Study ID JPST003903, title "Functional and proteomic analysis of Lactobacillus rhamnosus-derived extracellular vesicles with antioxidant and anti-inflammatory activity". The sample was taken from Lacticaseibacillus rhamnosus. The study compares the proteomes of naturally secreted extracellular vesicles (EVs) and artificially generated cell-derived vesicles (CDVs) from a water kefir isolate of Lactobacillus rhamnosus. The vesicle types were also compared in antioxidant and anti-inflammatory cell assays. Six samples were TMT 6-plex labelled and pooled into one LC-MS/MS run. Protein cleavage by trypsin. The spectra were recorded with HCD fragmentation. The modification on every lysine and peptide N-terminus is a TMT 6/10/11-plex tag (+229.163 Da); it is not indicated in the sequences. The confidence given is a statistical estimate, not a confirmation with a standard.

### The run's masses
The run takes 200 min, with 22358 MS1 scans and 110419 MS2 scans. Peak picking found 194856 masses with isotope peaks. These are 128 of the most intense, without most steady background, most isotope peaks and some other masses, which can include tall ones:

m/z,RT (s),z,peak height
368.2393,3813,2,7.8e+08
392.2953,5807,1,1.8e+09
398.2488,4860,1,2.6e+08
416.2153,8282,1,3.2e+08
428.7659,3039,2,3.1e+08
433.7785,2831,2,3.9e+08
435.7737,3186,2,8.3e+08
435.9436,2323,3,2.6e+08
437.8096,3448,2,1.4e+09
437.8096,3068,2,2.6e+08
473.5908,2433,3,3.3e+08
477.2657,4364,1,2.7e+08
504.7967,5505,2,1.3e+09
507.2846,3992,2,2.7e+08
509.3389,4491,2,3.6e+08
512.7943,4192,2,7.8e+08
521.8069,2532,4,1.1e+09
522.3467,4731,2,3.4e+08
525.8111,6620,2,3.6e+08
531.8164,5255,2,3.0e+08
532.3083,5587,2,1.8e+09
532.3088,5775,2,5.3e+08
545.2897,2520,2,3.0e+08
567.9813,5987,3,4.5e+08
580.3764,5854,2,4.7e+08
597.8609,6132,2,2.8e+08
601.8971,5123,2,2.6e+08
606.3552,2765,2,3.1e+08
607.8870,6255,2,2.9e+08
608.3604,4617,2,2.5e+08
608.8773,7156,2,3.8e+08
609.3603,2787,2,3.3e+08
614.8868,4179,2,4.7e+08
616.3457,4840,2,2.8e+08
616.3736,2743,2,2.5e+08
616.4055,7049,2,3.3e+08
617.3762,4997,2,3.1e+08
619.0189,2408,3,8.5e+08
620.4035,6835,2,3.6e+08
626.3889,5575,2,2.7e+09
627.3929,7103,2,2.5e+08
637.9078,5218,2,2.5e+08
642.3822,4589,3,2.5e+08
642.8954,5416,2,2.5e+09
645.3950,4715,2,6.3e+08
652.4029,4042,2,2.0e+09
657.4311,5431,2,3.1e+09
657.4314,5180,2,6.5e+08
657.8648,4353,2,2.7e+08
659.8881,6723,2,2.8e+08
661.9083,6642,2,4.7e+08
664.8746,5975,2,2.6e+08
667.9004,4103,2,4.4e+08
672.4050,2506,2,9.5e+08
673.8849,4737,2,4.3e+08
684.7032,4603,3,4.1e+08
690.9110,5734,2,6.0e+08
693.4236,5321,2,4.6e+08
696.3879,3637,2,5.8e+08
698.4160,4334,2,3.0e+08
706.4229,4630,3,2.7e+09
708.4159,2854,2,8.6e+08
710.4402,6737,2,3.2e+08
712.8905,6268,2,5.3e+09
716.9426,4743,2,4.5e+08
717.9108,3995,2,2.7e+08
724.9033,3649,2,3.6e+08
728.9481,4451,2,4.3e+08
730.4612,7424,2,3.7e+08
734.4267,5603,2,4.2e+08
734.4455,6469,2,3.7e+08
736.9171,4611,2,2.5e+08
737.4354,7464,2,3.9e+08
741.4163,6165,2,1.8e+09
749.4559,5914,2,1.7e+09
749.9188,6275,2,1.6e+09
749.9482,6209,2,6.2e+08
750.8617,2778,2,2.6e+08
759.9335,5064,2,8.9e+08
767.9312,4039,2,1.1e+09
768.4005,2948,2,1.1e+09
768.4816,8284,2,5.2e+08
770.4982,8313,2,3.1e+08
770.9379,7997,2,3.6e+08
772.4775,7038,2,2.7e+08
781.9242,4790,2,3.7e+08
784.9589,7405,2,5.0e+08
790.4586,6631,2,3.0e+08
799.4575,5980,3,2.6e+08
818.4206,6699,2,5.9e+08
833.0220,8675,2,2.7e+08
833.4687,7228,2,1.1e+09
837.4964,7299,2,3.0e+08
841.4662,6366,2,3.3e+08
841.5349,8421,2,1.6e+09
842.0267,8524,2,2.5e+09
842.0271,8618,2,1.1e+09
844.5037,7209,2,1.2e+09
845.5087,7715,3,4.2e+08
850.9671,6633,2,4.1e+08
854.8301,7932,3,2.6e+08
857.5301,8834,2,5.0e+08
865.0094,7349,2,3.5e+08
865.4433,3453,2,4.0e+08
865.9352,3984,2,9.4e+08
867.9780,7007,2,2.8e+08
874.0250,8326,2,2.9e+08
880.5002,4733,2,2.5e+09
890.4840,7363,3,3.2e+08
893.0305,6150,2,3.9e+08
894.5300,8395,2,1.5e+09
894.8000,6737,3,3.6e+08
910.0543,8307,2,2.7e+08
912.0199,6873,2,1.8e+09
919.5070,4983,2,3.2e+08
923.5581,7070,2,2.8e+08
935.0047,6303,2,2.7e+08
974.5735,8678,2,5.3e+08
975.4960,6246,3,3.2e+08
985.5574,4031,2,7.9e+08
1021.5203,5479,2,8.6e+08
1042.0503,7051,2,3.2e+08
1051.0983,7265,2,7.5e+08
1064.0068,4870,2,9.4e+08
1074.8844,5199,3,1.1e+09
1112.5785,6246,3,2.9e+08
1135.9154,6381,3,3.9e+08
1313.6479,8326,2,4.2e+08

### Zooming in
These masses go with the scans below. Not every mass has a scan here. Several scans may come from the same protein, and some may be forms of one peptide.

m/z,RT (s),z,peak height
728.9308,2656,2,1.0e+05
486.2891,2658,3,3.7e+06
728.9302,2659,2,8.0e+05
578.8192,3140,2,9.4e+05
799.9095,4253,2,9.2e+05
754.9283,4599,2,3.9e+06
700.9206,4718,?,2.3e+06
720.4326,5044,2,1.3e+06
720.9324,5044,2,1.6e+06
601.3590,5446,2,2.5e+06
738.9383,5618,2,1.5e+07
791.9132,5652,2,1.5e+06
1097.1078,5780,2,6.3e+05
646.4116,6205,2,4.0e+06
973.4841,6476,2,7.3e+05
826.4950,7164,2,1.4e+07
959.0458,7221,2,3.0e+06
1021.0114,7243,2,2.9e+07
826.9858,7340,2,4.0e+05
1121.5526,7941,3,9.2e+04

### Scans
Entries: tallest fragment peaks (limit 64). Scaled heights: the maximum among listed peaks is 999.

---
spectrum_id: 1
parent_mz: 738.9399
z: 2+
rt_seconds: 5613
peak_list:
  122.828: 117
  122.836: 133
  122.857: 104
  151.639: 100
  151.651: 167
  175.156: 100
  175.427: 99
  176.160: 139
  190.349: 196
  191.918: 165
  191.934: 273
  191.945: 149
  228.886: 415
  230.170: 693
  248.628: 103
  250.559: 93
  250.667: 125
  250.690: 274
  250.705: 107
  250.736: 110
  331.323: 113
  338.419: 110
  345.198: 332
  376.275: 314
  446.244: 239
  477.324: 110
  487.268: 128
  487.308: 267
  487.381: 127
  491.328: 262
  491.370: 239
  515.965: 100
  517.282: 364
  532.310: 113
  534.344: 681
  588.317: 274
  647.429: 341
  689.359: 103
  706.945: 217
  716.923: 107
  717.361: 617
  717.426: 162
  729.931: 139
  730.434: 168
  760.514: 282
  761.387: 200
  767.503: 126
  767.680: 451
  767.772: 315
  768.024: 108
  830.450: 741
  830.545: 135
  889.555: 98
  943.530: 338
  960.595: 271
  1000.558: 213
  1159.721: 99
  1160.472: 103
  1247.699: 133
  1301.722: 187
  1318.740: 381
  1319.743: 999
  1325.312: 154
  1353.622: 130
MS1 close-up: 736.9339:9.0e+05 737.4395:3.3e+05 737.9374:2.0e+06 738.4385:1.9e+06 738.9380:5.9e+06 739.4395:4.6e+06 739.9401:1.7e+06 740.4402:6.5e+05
Candidate peptides:
1. DTAAELIGTK | 99%
From: LytR family transcriptional regulator (CYJ91_07655, A0AAP8J0X5)
Matched peaks:
ion	m/z
b6+	830.450
cleaved tag	230.170
y3+	534.344
b5+	717.361
b3+	517.282
y4+	647.429
b7+	943.530
b1+	345.198
y1+	376.275
y5+	760.514
b4+	588.317
y7+	960.595
b2+	446.244
b8+	1000.558
precursor-H2O++ isotope	730.434
precursor-H2O++	729.931
y2+	477.324
y6+	889.555

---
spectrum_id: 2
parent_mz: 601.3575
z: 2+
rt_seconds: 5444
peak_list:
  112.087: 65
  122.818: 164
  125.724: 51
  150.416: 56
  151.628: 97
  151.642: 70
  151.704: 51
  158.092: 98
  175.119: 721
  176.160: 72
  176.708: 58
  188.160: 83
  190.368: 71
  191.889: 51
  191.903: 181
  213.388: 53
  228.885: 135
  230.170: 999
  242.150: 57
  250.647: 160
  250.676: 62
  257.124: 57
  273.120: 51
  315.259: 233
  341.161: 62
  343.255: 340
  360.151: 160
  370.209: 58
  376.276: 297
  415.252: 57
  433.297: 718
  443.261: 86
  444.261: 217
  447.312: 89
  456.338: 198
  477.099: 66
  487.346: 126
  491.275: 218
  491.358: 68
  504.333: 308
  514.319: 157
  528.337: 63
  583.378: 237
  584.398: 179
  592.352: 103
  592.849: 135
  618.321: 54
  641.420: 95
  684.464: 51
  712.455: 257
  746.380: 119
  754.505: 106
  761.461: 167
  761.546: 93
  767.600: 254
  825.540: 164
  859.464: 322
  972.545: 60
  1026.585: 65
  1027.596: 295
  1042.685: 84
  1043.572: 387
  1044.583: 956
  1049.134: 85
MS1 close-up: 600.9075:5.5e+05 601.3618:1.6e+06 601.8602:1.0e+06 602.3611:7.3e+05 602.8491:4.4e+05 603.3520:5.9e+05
Candidate peptides:
1. ILQQLSDR | 99%
From: alpha-L-fucosidase (BWR10_08925, A0A807RKC4)
Matched peaks:
ion	m/z
cleaved tag	230.170
y1+	175.119
b1+	343.255
y7+	859.464
b7+	1027.596
b4+	712.455
a1+	315.259
b2+	456.338
b3+	584.398
b5+	825.540
y3-NH3+	360.151
precursor-NH3++	592.849
y6+	746.380
precursor-H2O++	592.352
y1-NH3+	158.092
imm. R-NH3	112.087
internal LQQ	370.209
y5+	618.321
a4+	684.464
y2-NH3+	273.120

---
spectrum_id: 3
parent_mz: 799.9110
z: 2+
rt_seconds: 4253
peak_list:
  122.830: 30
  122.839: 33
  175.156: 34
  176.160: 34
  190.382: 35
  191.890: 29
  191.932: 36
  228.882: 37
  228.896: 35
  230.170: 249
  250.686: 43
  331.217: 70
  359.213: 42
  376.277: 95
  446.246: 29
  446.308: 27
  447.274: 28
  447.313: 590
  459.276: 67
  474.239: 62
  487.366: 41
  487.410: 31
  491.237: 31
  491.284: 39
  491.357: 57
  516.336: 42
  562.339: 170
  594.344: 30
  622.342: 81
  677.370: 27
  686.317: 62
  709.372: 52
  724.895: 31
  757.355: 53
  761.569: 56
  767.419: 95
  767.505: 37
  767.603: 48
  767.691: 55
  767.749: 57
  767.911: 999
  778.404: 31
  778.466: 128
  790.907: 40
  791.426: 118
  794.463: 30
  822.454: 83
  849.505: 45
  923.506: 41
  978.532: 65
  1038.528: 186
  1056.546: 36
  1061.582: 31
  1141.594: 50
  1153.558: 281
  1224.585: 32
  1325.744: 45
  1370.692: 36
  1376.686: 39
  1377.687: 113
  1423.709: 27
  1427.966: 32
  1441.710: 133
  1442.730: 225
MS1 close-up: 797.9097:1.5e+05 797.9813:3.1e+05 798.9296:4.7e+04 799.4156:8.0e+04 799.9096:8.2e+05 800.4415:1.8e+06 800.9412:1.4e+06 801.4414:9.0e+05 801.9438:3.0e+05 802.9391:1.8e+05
Candidate peptides:
1. EDM[+15.9949]EAPFTGK | 90%
From: DUF2187 domain-containing protein (BWR10_12870, A0AAX0JZU5)
Matched peaks:
ion	m/z
precursor-CH4SO++	767.911
cleaved tag	230.170
y5+	778.466
y1+	376.277
a1+	331.217
b4-CH4SO+	686.317
b2+	474.239
b5-CH4SO+	757.355
y6+	849.505
b1+	359.213
y3-H2O+	516.336
precursor-H2O++	790.907
y8-CH4SO+	1061.582
a2+	446.246

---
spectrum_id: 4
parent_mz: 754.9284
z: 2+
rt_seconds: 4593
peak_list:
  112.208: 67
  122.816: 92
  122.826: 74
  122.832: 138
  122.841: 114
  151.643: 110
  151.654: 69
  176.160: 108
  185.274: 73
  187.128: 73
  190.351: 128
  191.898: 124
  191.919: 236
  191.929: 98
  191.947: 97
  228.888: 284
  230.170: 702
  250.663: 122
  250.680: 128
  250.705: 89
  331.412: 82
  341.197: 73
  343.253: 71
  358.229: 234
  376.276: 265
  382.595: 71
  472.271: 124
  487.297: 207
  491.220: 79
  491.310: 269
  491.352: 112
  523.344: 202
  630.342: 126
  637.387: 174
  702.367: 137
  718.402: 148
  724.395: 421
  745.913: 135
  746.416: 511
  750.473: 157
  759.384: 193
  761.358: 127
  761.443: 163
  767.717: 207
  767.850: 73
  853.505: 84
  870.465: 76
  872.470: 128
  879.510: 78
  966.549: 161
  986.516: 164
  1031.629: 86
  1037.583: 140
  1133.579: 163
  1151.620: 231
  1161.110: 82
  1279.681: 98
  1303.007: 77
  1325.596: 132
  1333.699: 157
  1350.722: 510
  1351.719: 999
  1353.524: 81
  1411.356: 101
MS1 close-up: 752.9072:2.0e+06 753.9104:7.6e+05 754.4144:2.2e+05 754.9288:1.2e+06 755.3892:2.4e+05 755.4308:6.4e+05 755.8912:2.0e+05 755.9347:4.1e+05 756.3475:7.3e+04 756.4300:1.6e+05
Candidate peptides:
1. QNASELNFK | 99%
From: DUF2187 domain-containing protein (BWR10_12870, A0AAX0JZU5)
Matched peaks:
ion	m/z
cleaved tag	230.170
precursor-NH3++	746.416
y1+	376.276
b1+	358.229
y8+	1151.620
y2+	523.344
b5+	759.384
y3+	637.387
b7+	986.516
b8+	1133.579
y6+	966.549
y4+	750.473
y7+	1037.583
b6+	872.470
b4+	630.342
b2+	472.271
y5+	879.510

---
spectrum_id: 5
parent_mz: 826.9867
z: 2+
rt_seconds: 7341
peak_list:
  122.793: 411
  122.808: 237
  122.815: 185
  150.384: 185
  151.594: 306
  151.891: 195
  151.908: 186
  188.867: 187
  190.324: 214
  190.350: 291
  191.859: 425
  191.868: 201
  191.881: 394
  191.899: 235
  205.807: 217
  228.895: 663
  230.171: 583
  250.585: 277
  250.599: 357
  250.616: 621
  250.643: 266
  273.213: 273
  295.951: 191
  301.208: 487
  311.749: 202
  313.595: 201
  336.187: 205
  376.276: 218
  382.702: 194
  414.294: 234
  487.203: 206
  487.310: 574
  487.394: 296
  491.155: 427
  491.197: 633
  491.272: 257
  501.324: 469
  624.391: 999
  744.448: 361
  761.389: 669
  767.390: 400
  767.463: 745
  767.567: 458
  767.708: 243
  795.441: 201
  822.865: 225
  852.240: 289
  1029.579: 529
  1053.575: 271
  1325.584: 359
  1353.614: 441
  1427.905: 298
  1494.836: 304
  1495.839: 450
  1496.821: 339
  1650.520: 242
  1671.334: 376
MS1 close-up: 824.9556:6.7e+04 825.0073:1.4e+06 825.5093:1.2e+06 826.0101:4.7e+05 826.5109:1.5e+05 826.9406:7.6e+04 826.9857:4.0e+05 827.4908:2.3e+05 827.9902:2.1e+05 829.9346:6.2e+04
Candidate peptides:
1. AISVGSLGN[+0.9840]FTK | 90%
From: LytR family transcriptional regulator (CYJ91_07655, A0AAP8J0X5)
Matched peaks:
ion	m/z
y3+	624.391
cleaved tag	230.171
b9+	1029.579
b1+	301.208
b3+	501.324
b6+	744.448
a1+	273.213
y8+	1053.575
b2+	414.294
y1+	376.276

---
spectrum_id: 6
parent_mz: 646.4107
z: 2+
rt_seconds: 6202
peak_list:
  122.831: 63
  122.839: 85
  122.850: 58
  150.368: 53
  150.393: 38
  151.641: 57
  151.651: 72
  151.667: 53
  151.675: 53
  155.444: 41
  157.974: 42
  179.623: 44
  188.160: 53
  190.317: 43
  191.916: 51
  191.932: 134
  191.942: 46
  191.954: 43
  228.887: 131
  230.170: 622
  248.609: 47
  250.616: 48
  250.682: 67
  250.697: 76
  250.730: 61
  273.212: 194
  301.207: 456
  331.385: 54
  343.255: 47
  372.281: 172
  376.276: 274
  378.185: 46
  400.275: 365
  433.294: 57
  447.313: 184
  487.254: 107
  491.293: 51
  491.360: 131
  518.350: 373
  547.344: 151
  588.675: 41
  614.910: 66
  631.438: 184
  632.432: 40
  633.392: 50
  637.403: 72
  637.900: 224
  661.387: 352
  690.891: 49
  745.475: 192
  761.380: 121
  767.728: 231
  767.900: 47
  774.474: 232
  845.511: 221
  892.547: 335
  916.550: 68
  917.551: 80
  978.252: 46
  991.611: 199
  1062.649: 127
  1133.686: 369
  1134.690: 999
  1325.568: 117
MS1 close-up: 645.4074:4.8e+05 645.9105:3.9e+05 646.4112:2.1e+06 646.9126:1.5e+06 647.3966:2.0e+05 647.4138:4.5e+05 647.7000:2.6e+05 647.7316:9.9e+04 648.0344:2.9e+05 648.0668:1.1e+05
Candidate peptides:
1. AVFNIAAK | 99%
From: alpha-L-fucosidase (BWR10_08925, A0A807RKC4)
Matched peaks:
ion	m/z
cleaved tag	230.170
b1+	301.207
y3+	518.350
b2+	400.275
b4+	661.387
y6+	892.547
y1+	376.276
b5+	774.474
precursor-NH3++	637.900
b6+	845.511
y7+	991.611
a1+	273.212
y5+	745.475
y4+	631.438
y2+	447.313
a2+	372.281
b3+	547.344
precursor-H2O++	637.403
b7+	916.550
a4+	633.392

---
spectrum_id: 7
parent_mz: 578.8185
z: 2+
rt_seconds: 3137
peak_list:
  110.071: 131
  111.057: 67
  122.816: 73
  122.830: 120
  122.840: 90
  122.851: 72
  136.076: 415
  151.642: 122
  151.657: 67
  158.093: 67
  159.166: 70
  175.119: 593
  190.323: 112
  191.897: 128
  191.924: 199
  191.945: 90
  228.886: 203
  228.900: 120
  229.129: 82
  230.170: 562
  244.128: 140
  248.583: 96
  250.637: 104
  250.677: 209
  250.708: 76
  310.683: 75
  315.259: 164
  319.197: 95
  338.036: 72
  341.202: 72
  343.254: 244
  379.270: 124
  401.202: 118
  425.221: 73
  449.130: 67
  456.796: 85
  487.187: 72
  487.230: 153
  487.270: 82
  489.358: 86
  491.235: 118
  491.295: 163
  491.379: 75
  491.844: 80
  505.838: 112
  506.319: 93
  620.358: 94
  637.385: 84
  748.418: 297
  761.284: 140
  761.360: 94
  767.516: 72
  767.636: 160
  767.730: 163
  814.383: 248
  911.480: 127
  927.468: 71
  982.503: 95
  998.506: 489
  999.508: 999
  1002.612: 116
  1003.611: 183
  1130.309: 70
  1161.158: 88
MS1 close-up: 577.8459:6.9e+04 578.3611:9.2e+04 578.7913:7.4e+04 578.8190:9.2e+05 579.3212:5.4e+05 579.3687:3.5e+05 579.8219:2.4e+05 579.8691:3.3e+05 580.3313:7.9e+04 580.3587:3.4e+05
Candidate peptides:
1. IYNQYAR | 85%
From: alpha-L-fucosidase (BWR10_08925, A0A807RKC4)
Matched peaks:
ion	m/z
y1+	175.119
cleaved tag	230.170
imm. Y	136.076
b4+	748.418
y6+	814.383
b1+	343.254
a1+	315.259
b5+	911.480
b3+	620.358
b2+	506.319
y2-NH3+	229.129
y1-NH3+	158.093

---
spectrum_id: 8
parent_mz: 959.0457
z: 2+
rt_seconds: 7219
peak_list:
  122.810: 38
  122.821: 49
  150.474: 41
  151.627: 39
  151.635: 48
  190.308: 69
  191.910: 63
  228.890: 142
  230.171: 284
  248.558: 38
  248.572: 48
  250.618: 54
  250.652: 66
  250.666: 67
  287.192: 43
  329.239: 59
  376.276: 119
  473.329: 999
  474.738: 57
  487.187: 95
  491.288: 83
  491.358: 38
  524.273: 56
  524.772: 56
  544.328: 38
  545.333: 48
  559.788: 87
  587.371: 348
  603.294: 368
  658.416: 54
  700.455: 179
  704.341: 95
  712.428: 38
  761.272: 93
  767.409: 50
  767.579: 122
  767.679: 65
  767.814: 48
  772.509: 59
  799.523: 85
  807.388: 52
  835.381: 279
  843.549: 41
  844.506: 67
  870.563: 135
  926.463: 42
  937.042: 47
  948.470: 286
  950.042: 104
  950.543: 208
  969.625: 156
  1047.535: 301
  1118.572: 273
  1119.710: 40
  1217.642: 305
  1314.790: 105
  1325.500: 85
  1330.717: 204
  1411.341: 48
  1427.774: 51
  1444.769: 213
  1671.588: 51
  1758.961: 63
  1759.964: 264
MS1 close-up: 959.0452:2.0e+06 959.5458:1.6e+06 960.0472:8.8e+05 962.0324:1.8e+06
Candidate peptides:
1. GNSDTMIVAVINPK | 99%
From: LytR family transcriptional regulator (CYJ91_07655, A0AAP8J0X5)
Matched peaks:
ion	m/z
y2+	473.329
b4+	603.294
y3+	587.371
b10+	1217.642
b8+	1047.535
b7+	948.470
cleaved tag	230.171
b6+	835.381
b9+	1118.572
b12+	1444.769
precursor-NH3++	950.543
b11+	1330.717
y4+	700.455
y7+	969.625
y6+	870.563
y1+	376.276
y10+	1314.790
precursor-H2O++	950.042
b5+	704.341
y5+	799.523
a6+	807.388
b1+	287.192

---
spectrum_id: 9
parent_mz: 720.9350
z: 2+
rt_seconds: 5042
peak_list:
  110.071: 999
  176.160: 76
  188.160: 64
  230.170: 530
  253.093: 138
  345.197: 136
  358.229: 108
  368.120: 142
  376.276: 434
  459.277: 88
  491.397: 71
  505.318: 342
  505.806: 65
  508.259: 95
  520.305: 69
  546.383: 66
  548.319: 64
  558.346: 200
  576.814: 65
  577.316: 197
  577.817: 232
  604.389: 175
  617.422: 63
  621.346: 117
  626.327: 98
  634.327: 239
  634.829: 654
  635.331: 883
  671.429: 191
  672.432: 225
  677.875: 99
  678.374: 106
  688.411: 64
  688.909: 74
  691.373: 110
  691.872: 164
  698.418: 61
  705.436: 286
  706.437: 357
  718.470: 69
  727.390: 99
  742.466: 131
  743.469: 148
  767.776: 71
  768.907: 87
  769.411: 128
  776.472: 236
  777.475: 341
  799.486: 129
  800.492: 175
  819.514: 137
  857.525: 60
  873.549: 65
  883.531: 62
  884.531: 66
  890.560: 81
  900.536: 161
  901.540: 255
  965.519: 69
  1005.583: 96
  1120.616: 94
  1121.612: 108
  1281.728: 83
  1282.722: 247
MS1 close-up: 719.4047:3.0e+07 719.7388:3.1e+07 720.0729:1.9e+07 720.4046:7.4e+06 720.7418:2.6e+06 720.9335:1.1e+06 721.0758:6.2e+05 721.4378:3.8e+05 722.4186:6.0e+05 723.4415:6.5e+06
Candidate peptides:
1. DYITTAAVK isolated at M+1 | 90%
From: alpha-L-fucosidase (BWR10_08925, A0A807RKC4)
Matched peaks:
ion	m/z
cleaved tag	230.170
y1+	376.276
y6+	819.514
b1+	345.197
b3+	621.346
b2+	508.259
b7+	965.519
y5+	718.470
y3+	546.383
y4+	617.422

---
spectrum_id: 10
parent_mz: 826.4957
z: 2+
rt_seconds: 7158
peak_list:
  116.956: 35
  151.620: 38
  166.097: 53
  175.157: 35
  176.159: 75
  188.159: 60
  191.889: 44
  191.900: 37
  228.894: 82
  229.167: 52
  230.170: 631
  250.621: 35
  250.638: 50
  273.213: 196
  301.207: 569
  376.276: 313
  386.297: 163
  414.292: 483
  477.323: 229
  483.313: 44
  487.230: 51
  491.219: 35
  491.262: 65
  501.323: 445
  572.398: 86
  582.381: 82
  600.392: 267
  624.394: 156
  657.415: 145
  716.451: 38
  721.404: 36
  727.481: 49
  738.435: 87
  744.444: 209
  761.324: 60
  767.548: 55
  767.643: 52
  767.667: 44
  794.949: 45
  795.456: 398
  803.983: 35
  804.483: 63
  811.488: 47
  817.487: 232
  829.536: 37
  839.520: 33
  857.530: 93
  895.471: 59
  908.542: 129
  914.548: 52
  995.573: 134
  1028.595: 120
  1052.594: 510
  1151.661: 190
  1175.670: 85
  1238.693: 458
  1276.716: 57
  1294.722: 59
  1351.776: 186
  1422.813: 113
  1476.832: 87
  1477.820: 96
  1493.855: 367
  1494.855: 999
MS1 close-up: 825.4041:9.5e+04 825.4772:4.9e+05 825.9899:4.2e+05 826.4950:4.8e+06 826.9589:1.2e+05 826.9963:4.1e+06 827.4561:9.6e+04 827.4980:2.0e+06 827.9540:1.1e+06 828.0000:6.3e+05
Relative to scan 5, the neutral mass is about 0.98 Da lighter. Shared peaks include that scan's b1+, b2+, b3+, b6+, y1+ and y3+. Moved by the same mass: scan 5's b9+ to 1028.595, y8+ to 1052.594.
Candidate peptides:
1. AISVGSLGNFTK | 99%
From: LytR family transcriptional regulator (CYJ91_07655, A0AAP8J0X5)
Matched peaks:
ion	m/z
cleaved tag	230.170
b1+	301.207
y8+	1052.594
b2+	414.292
y10+	1238.693
b3+	501.323
y5+	795.456
y1+	376.276
b4+	600.392
precursor-H2O++	817.487
y2+	477.323
b6+	744.444
a1+	273.213
y9+	1151.661
y11+	1351.776
a2+	386.297
y3+	624.394
b5+	657.415
y7+	995.573
y6+	908.542
b9+	1028.595
b7+	857.530
y4+	738.435
a4+	572.398
b10+	1175.670
b4-H2O+	582.381
b11+	1276.716
b8+	914.548
b3-H2O+	483.313
a6+	716.451
a7+	829.536
y4-NH3+	721.404
b7-H2O+	839.520

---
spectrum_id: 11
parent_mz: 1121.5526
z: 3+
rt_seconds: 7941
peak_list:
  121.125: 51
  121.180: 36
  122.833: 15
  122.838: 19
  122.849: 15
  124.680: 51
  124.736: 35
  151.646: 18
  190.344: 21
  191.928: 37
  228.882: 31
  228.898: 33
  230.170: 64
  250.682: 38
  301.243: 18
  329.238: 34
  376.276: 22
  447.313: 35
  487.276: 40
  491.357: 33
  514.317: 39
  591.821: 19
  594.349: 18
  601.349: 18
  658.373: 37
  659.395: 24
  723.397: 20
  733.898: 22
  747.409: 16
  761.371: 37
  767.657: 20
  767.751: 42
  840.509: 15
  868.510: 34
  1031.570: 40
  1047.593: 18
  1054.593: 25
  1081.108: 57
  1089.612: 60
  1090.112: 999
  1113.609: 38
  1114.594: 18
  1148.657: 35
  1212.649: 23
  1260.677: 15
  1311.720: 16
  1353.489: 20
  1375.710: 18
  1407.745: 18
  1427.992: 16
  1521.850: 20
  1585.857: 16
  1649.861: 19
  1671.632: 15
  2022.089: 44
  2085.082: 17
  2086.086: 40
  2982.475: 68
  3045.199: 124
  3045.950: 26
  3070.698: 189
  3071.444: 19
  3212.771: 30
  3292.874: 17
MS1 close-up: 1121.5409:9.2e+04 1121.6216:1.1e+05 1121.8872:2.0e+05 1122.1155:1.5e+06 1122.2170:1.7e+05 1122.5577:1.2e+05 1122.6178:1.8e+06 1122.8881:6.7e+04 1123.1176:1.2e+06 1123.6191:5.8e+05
Candidate peptides:
1. TISTDHLQGVNAWVGDGAYQIASDAEMQR | 60%
From: LytR family transcriptional regulator (CYJ91_07655, A0AAP8J0X5), if the peptide is right
Matched peaks:
ion	m/z
cleaved tag	230.170
b12++	733.898
b9++	591.821
b5+	747.409
Apparently also in the isolation window: VGGASGPLYGTAFLEM[+15.9949]AK/2 at m/z 1122.12, with y1+ 376.276, y2+ 447.313, b4+ 514.317, y3+ 594.349, b5+ 601.349, b6+ 658.373, b8+ 868.510, b9+ 1031.570, y9+ 1212.649, b12+ 1260.677, y10+ 1375.710, b13+ 1407.745, y12+ 1585.857

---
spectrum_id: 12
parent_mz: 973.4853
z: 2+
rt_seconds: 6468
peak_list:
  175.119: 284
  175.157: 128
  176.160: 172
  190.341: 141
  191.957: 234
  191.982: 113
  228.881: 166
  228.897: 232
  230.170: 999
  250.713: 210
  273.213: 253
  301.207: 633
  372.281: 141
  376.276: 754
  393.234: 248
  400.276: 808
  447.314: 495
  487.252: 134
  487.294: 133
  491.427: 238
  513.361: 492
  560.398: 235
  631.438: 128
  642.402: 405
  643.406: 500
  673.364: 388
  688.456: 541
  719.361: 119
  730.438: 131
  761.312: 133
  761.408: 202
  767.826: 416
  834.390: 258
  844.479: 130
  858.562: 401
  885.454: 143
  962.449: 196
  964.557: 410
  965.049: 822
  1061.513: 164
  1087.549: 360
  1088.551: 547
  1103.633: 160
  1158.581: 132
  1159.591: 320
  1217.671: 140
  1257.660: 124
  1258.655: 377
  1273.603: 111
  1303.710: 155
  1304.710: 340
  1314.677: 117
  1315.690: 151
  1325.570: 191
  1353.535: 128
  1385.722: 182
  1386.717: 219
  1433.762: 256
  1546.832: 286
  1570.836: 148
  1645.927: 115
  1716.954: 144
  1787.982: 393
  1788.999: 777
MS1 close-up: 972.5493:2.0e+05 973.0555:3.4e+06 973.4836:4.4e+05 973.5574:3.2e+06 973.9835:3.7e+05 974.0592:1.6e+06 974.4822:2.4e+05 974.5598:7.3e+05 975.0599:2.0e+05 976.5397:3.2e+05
Candidate peptides:
1. YYYDQVPDGLVNDR | 90%
From: alpha-L-fucosidase (BWR10_08925, A0A807RKC4)
Matched peaks:
ion	m/z
cleaved tag	230.170
y6+	673.364
y1+	175.119
b4+	834.390
b1+	393.234
b5+	962.449
b6+	1061.513
y8+	885.454
b7+	1158.581
b3+	719.361
b8+	1273.603
Apparently also in the isolation window: AVLESNEDAVGALAK/2 at m/z 973.06, with y1+ 376.276, b2+ 400.276, y2+ 447.314, b3+ 513.361, y3+ 560.398, y4+ 631.438, b4+ 642.402, y5+ 688.456, y7+ 858.562, b8+ 1087.549, b10+ 1257.660, y11+ 1303.710, b11+ 1314.677, b12+ 1385.722

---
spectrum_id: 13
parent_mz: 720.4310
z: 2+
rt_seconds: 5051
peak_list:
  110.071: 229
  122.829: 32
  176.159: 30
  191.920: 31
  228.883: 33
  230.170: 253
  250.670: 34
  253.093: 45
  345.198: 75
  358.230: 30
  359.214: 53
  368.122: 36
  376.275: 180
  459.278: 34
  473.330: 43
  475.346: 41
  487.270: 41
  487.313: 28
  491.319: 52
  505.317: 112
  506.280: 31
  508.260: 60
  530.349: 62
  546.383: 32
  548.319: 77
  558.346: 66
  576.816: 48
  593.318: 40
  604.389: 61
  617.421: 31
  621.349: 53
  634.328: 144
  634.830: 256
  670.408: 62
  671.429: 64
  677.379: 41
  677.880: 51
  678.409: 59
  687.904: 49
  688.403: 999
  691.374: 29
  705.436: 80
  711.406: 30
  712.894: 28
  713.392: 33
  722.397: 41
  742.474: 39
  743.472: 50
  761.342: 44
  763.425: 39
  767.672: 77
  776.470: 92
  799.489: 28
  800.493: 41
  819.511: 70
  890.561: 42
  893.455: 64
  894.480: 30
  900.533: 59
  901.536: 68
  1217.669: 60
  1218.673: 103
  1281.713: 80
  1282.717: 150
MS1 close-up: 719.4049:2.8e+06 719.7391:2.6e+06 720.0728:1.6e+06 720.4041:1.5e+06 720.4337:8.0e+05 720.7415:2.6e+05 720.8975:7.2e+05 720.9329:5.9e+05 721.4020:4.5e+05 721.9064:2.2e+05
Candidate peptides:
1. DYITTAAVK | 90%
From: alpha-L-fucosidase (BWR10_08925, A0A807RKC4)
Matched peaks:
ion	m/z
cleaved tag	230.170
y1+	376.275
b1+	345.198
y6+	819.511
b2+	508.260
b3+	621.349
b4+	722.397
y2+	475.346
y3+	546.383
y4+	617.421
b6+	894.480

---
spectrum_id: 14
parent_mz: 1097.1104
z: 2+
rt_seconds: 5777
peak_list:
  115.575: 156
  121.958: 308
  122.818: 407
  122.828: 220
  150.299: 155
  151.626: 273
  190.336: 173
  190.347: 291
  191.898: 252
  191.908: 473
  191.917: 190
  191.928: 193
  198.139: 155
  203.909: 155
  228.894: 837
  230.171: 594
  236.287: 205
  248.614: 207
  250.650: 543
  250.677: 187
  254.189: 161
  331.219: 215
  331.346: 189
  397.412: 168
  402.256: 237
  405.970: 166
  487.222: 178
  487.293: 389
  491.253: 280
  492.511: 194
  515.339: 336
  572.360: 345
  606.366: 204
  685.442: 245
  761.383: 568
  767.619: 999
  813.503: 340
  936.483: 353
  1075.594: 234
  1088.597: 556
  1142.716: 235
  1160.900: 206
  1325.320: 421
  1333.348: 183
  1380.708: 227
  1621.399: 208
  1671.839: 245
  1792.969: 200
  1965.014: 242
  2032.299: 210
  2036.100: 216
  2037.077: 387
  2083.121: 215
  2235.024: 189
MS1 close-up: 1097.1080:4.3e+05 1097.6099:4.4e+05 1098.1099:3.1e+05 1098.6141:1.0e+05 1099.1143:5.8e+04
Candidate peptides:
1. TALGLQTETISNEETK | 99%
From: LytR family transcriptional regulator (CYJ91_07655, A0AAP8J0X5)
Matched peaks:
ion	m/z
cleaved tag	230.171
precursor-NH3++	1088.597
y6+	936.483
b4+	572.360
b6+	813.503
b3+	515.339
b5+	685.442
b2+	402.256
y10+	1380.708
b1+	331.219
y3+	606.366

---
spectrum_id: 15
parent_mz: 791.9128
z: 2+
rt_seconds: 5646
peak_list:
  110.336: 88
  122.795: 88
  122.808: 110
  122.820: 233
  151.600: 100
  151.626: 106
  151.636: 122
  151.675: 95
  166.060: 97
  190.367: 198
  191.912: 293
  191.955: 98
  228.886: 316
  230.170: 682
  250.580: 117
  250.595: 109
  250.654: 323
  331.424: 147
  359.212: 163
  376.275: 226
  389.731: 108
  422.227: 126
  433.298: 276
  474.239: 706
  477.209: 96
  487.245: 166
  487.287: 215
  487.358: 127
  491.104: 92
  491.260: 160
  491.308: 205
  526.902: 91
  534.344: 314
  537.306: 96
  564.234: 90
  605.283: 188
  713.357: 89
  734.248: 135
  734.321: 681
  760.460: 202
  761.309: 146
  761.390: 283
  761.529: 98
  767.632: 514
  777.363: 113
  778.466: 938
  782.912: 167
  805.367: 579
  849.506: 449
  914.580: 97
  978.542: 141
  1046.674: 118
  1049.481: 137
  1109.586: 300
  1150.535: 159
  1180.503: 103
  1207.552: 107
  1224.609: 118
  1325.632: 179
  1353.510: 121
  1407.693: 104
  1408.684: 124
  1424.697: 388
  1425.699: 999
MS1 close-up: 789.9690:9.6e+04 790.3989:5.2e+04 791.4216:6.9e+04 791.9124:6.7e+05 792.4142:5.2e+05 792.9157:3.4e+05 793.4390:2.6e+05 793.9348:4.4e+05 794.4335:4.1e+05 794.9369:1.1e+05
Relative to scan 3, this peptide measures about 16.00 Da lighter. Shared peaks include scan 3's b1+, b2+, y1+, y5+ and y6+.
Candidate peptides:
1. EDMEAPFTGK | 99%
From: DUF2187 domain-containing protein (BWR10_12870, A0AAX0JZU5)
Matched peaks:
ion	m/z
y5+	778.466
b2+	474.239
cleaved tag	230.170
b4+	734.321
b5+	805.367
y6+	849.506
y3+	534.344
y8+	1109.586
y2+	433.298
y1+	376.275
y5-H2O+	760.460
b3+	605.283
precursor-H2O++	782.912
b1+	359.212
b8+	1150.535
y7+	978.542
b7+	1049.481
y9+	1224.609
a5+	777.363
y5++	389.731
b9+	1207.552

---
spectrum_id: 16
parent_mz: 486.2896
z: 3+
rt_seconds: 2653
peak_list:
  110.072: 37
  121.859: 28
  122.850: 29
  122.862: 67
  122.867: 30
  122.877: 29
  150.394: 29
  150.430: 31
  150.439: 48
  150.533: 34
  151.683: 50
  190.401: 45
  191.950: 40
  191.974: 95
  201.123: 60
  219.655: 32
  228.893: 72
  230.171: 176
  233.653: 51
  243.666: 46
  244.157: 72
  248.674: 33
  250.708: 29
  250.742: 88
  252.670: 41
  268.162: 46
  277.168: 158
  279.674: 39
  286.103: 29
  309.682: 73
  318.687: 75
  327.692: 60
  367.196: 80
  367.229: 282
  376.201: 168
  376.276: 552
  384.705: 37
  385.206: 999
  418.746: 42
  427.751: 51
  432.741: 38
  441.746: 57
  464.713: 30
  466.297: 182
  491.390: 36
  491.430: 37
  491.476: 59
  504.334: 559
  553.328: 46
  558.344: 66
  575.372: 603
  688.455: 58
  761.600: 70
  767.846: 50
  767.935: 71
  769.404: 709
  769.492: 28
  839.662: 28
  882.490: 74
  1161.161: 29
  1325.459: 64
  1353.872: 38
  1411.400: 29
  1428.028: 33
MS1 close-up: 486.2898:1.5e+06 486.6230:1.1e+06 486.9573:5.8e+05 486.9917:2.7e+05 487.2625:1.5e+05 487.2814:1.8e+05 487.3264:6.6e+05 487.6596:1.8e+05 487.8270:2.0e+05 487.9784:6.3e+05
Candidate peptides:
1. HVSTDIAQK | 99%
From: LytR family transcriptional regulator (CYJ91_07655, A0AAP8J0X5)
Matched peaks:
ion	m/z
b5++	385.206
b5+	769.404
y3+	575.372
y2+	504.334
y1+	376.276
b1+	367.229
b2+	466.297
cleaved tag	230.171
b5-H2O++	376.201
b3++	277.168
b4-H2O++	318.687
b6+	882.490
y2-NH3++	244.157
y3-NH3+	558.344
b4++	327.692
y4+	688.455
b6++	441.746
b2++	233.653
b3+	553.328
b3-H2O++	268.162
y2++	252.670
y3-NH3++	279.674
b6-H2O++	432.741
imm. H	110.072

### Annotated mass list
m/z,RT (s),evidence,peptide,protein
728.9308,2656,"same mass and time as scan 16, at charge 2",HVSTDIAQK,LytR family transcriptional regulator (A0AAP8J0X5)
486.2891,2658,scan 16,HVSTDIAQK,LytR family transcriptional regulator (A0AAP8J0X5)
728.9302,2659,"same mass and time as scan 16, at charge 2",HVSTDIAQK,LytR family transcriptional regulator (A0AAP8J0X5)
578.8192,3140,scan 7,IYNQYAR,alpha-L-fucosidase (A0A807RKC4)
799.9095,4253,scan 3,EDM[+15.9949]EAPFTGK,DUF2187 domain-containing protein (A0AAX0JZU5)
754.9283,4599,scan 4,QNASELNFK,DUF2187 domain-containing protein (A0AAX0JZU5)
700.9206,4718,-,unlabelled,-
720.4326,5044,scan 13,DYITTAAVK,alpha-L-fucosidase (A0A807RKC4)
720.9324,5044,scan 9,DYITTAAVK isolated at M+1,alpha-L-fucosidase (A0A807RKC4)
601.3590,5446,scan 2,ILQQLSDR,alpha-L-fucosidase (A0A807RKC4)
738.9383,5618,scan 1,DTAAELIGTK,LytR family transcriptional regulator (A0AAP8J0X5)
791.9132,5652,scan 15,EDMEAPFTGK,DUF2187 domain-containing protein (A0AAX0JZU5)
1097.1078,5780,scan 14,TALGLQTETISNEETK,LytR family transcriptional regulator (A0AAP8J0X5)
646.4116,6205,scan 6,AVFNIAAK,alpha-L-fucosidase (A0A807RKC4)
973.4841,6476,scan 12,YYYDQVPDGLVNDR,alpha-L-fucosidase (A0A807RKC4)
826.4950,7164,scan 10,AISVGSLGNFTK,LytR family transcriptional regulator (A0AAP8J0X5)
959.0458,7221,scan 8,GNSDTMIVAVINPK,LytR family transcriptional regulator (A0AAP8J0X5)
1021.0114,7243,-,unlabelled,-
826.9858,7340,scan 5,AISVGSLGN[+0.9840]FTK,LytR family transcriptional regulator (A0AAP8J0X5)
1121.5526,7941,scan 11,TISTDHLQGVNAWVGDGAYQIASDAEMQR (uncertain),"LytR family transcriptional regulator (A0AAP8J0X5), if the peptide is right"

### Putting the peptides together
- Scans 1, 5, 8, 10, 14 and 16: 5 peptides of LytR family transcriptional regulator (CYJ91_07655, A0AAP8J0X5). These scans cover residues 57-65, 86-99, 111-120, 234-245 and 311-326 of its 352 residues. Scan 11 may belong here too.
- Scans 2, 6, 7, 9, 12 and 13: 5 peptides of alpha-L-fucosidase (BWR10_08925, A0A807RKC4). These scans cover residues 200-206, 239-252, 267-274, 331-339 and 371-378 of its 378 residues.
- Scans 3, 4 and 15: 2 peptides of DUF2187 domain-containing protein (BWR10_12870, A0AAX0JZU5). These scans cover residues 18-27 and 49-57 of its 87 residues.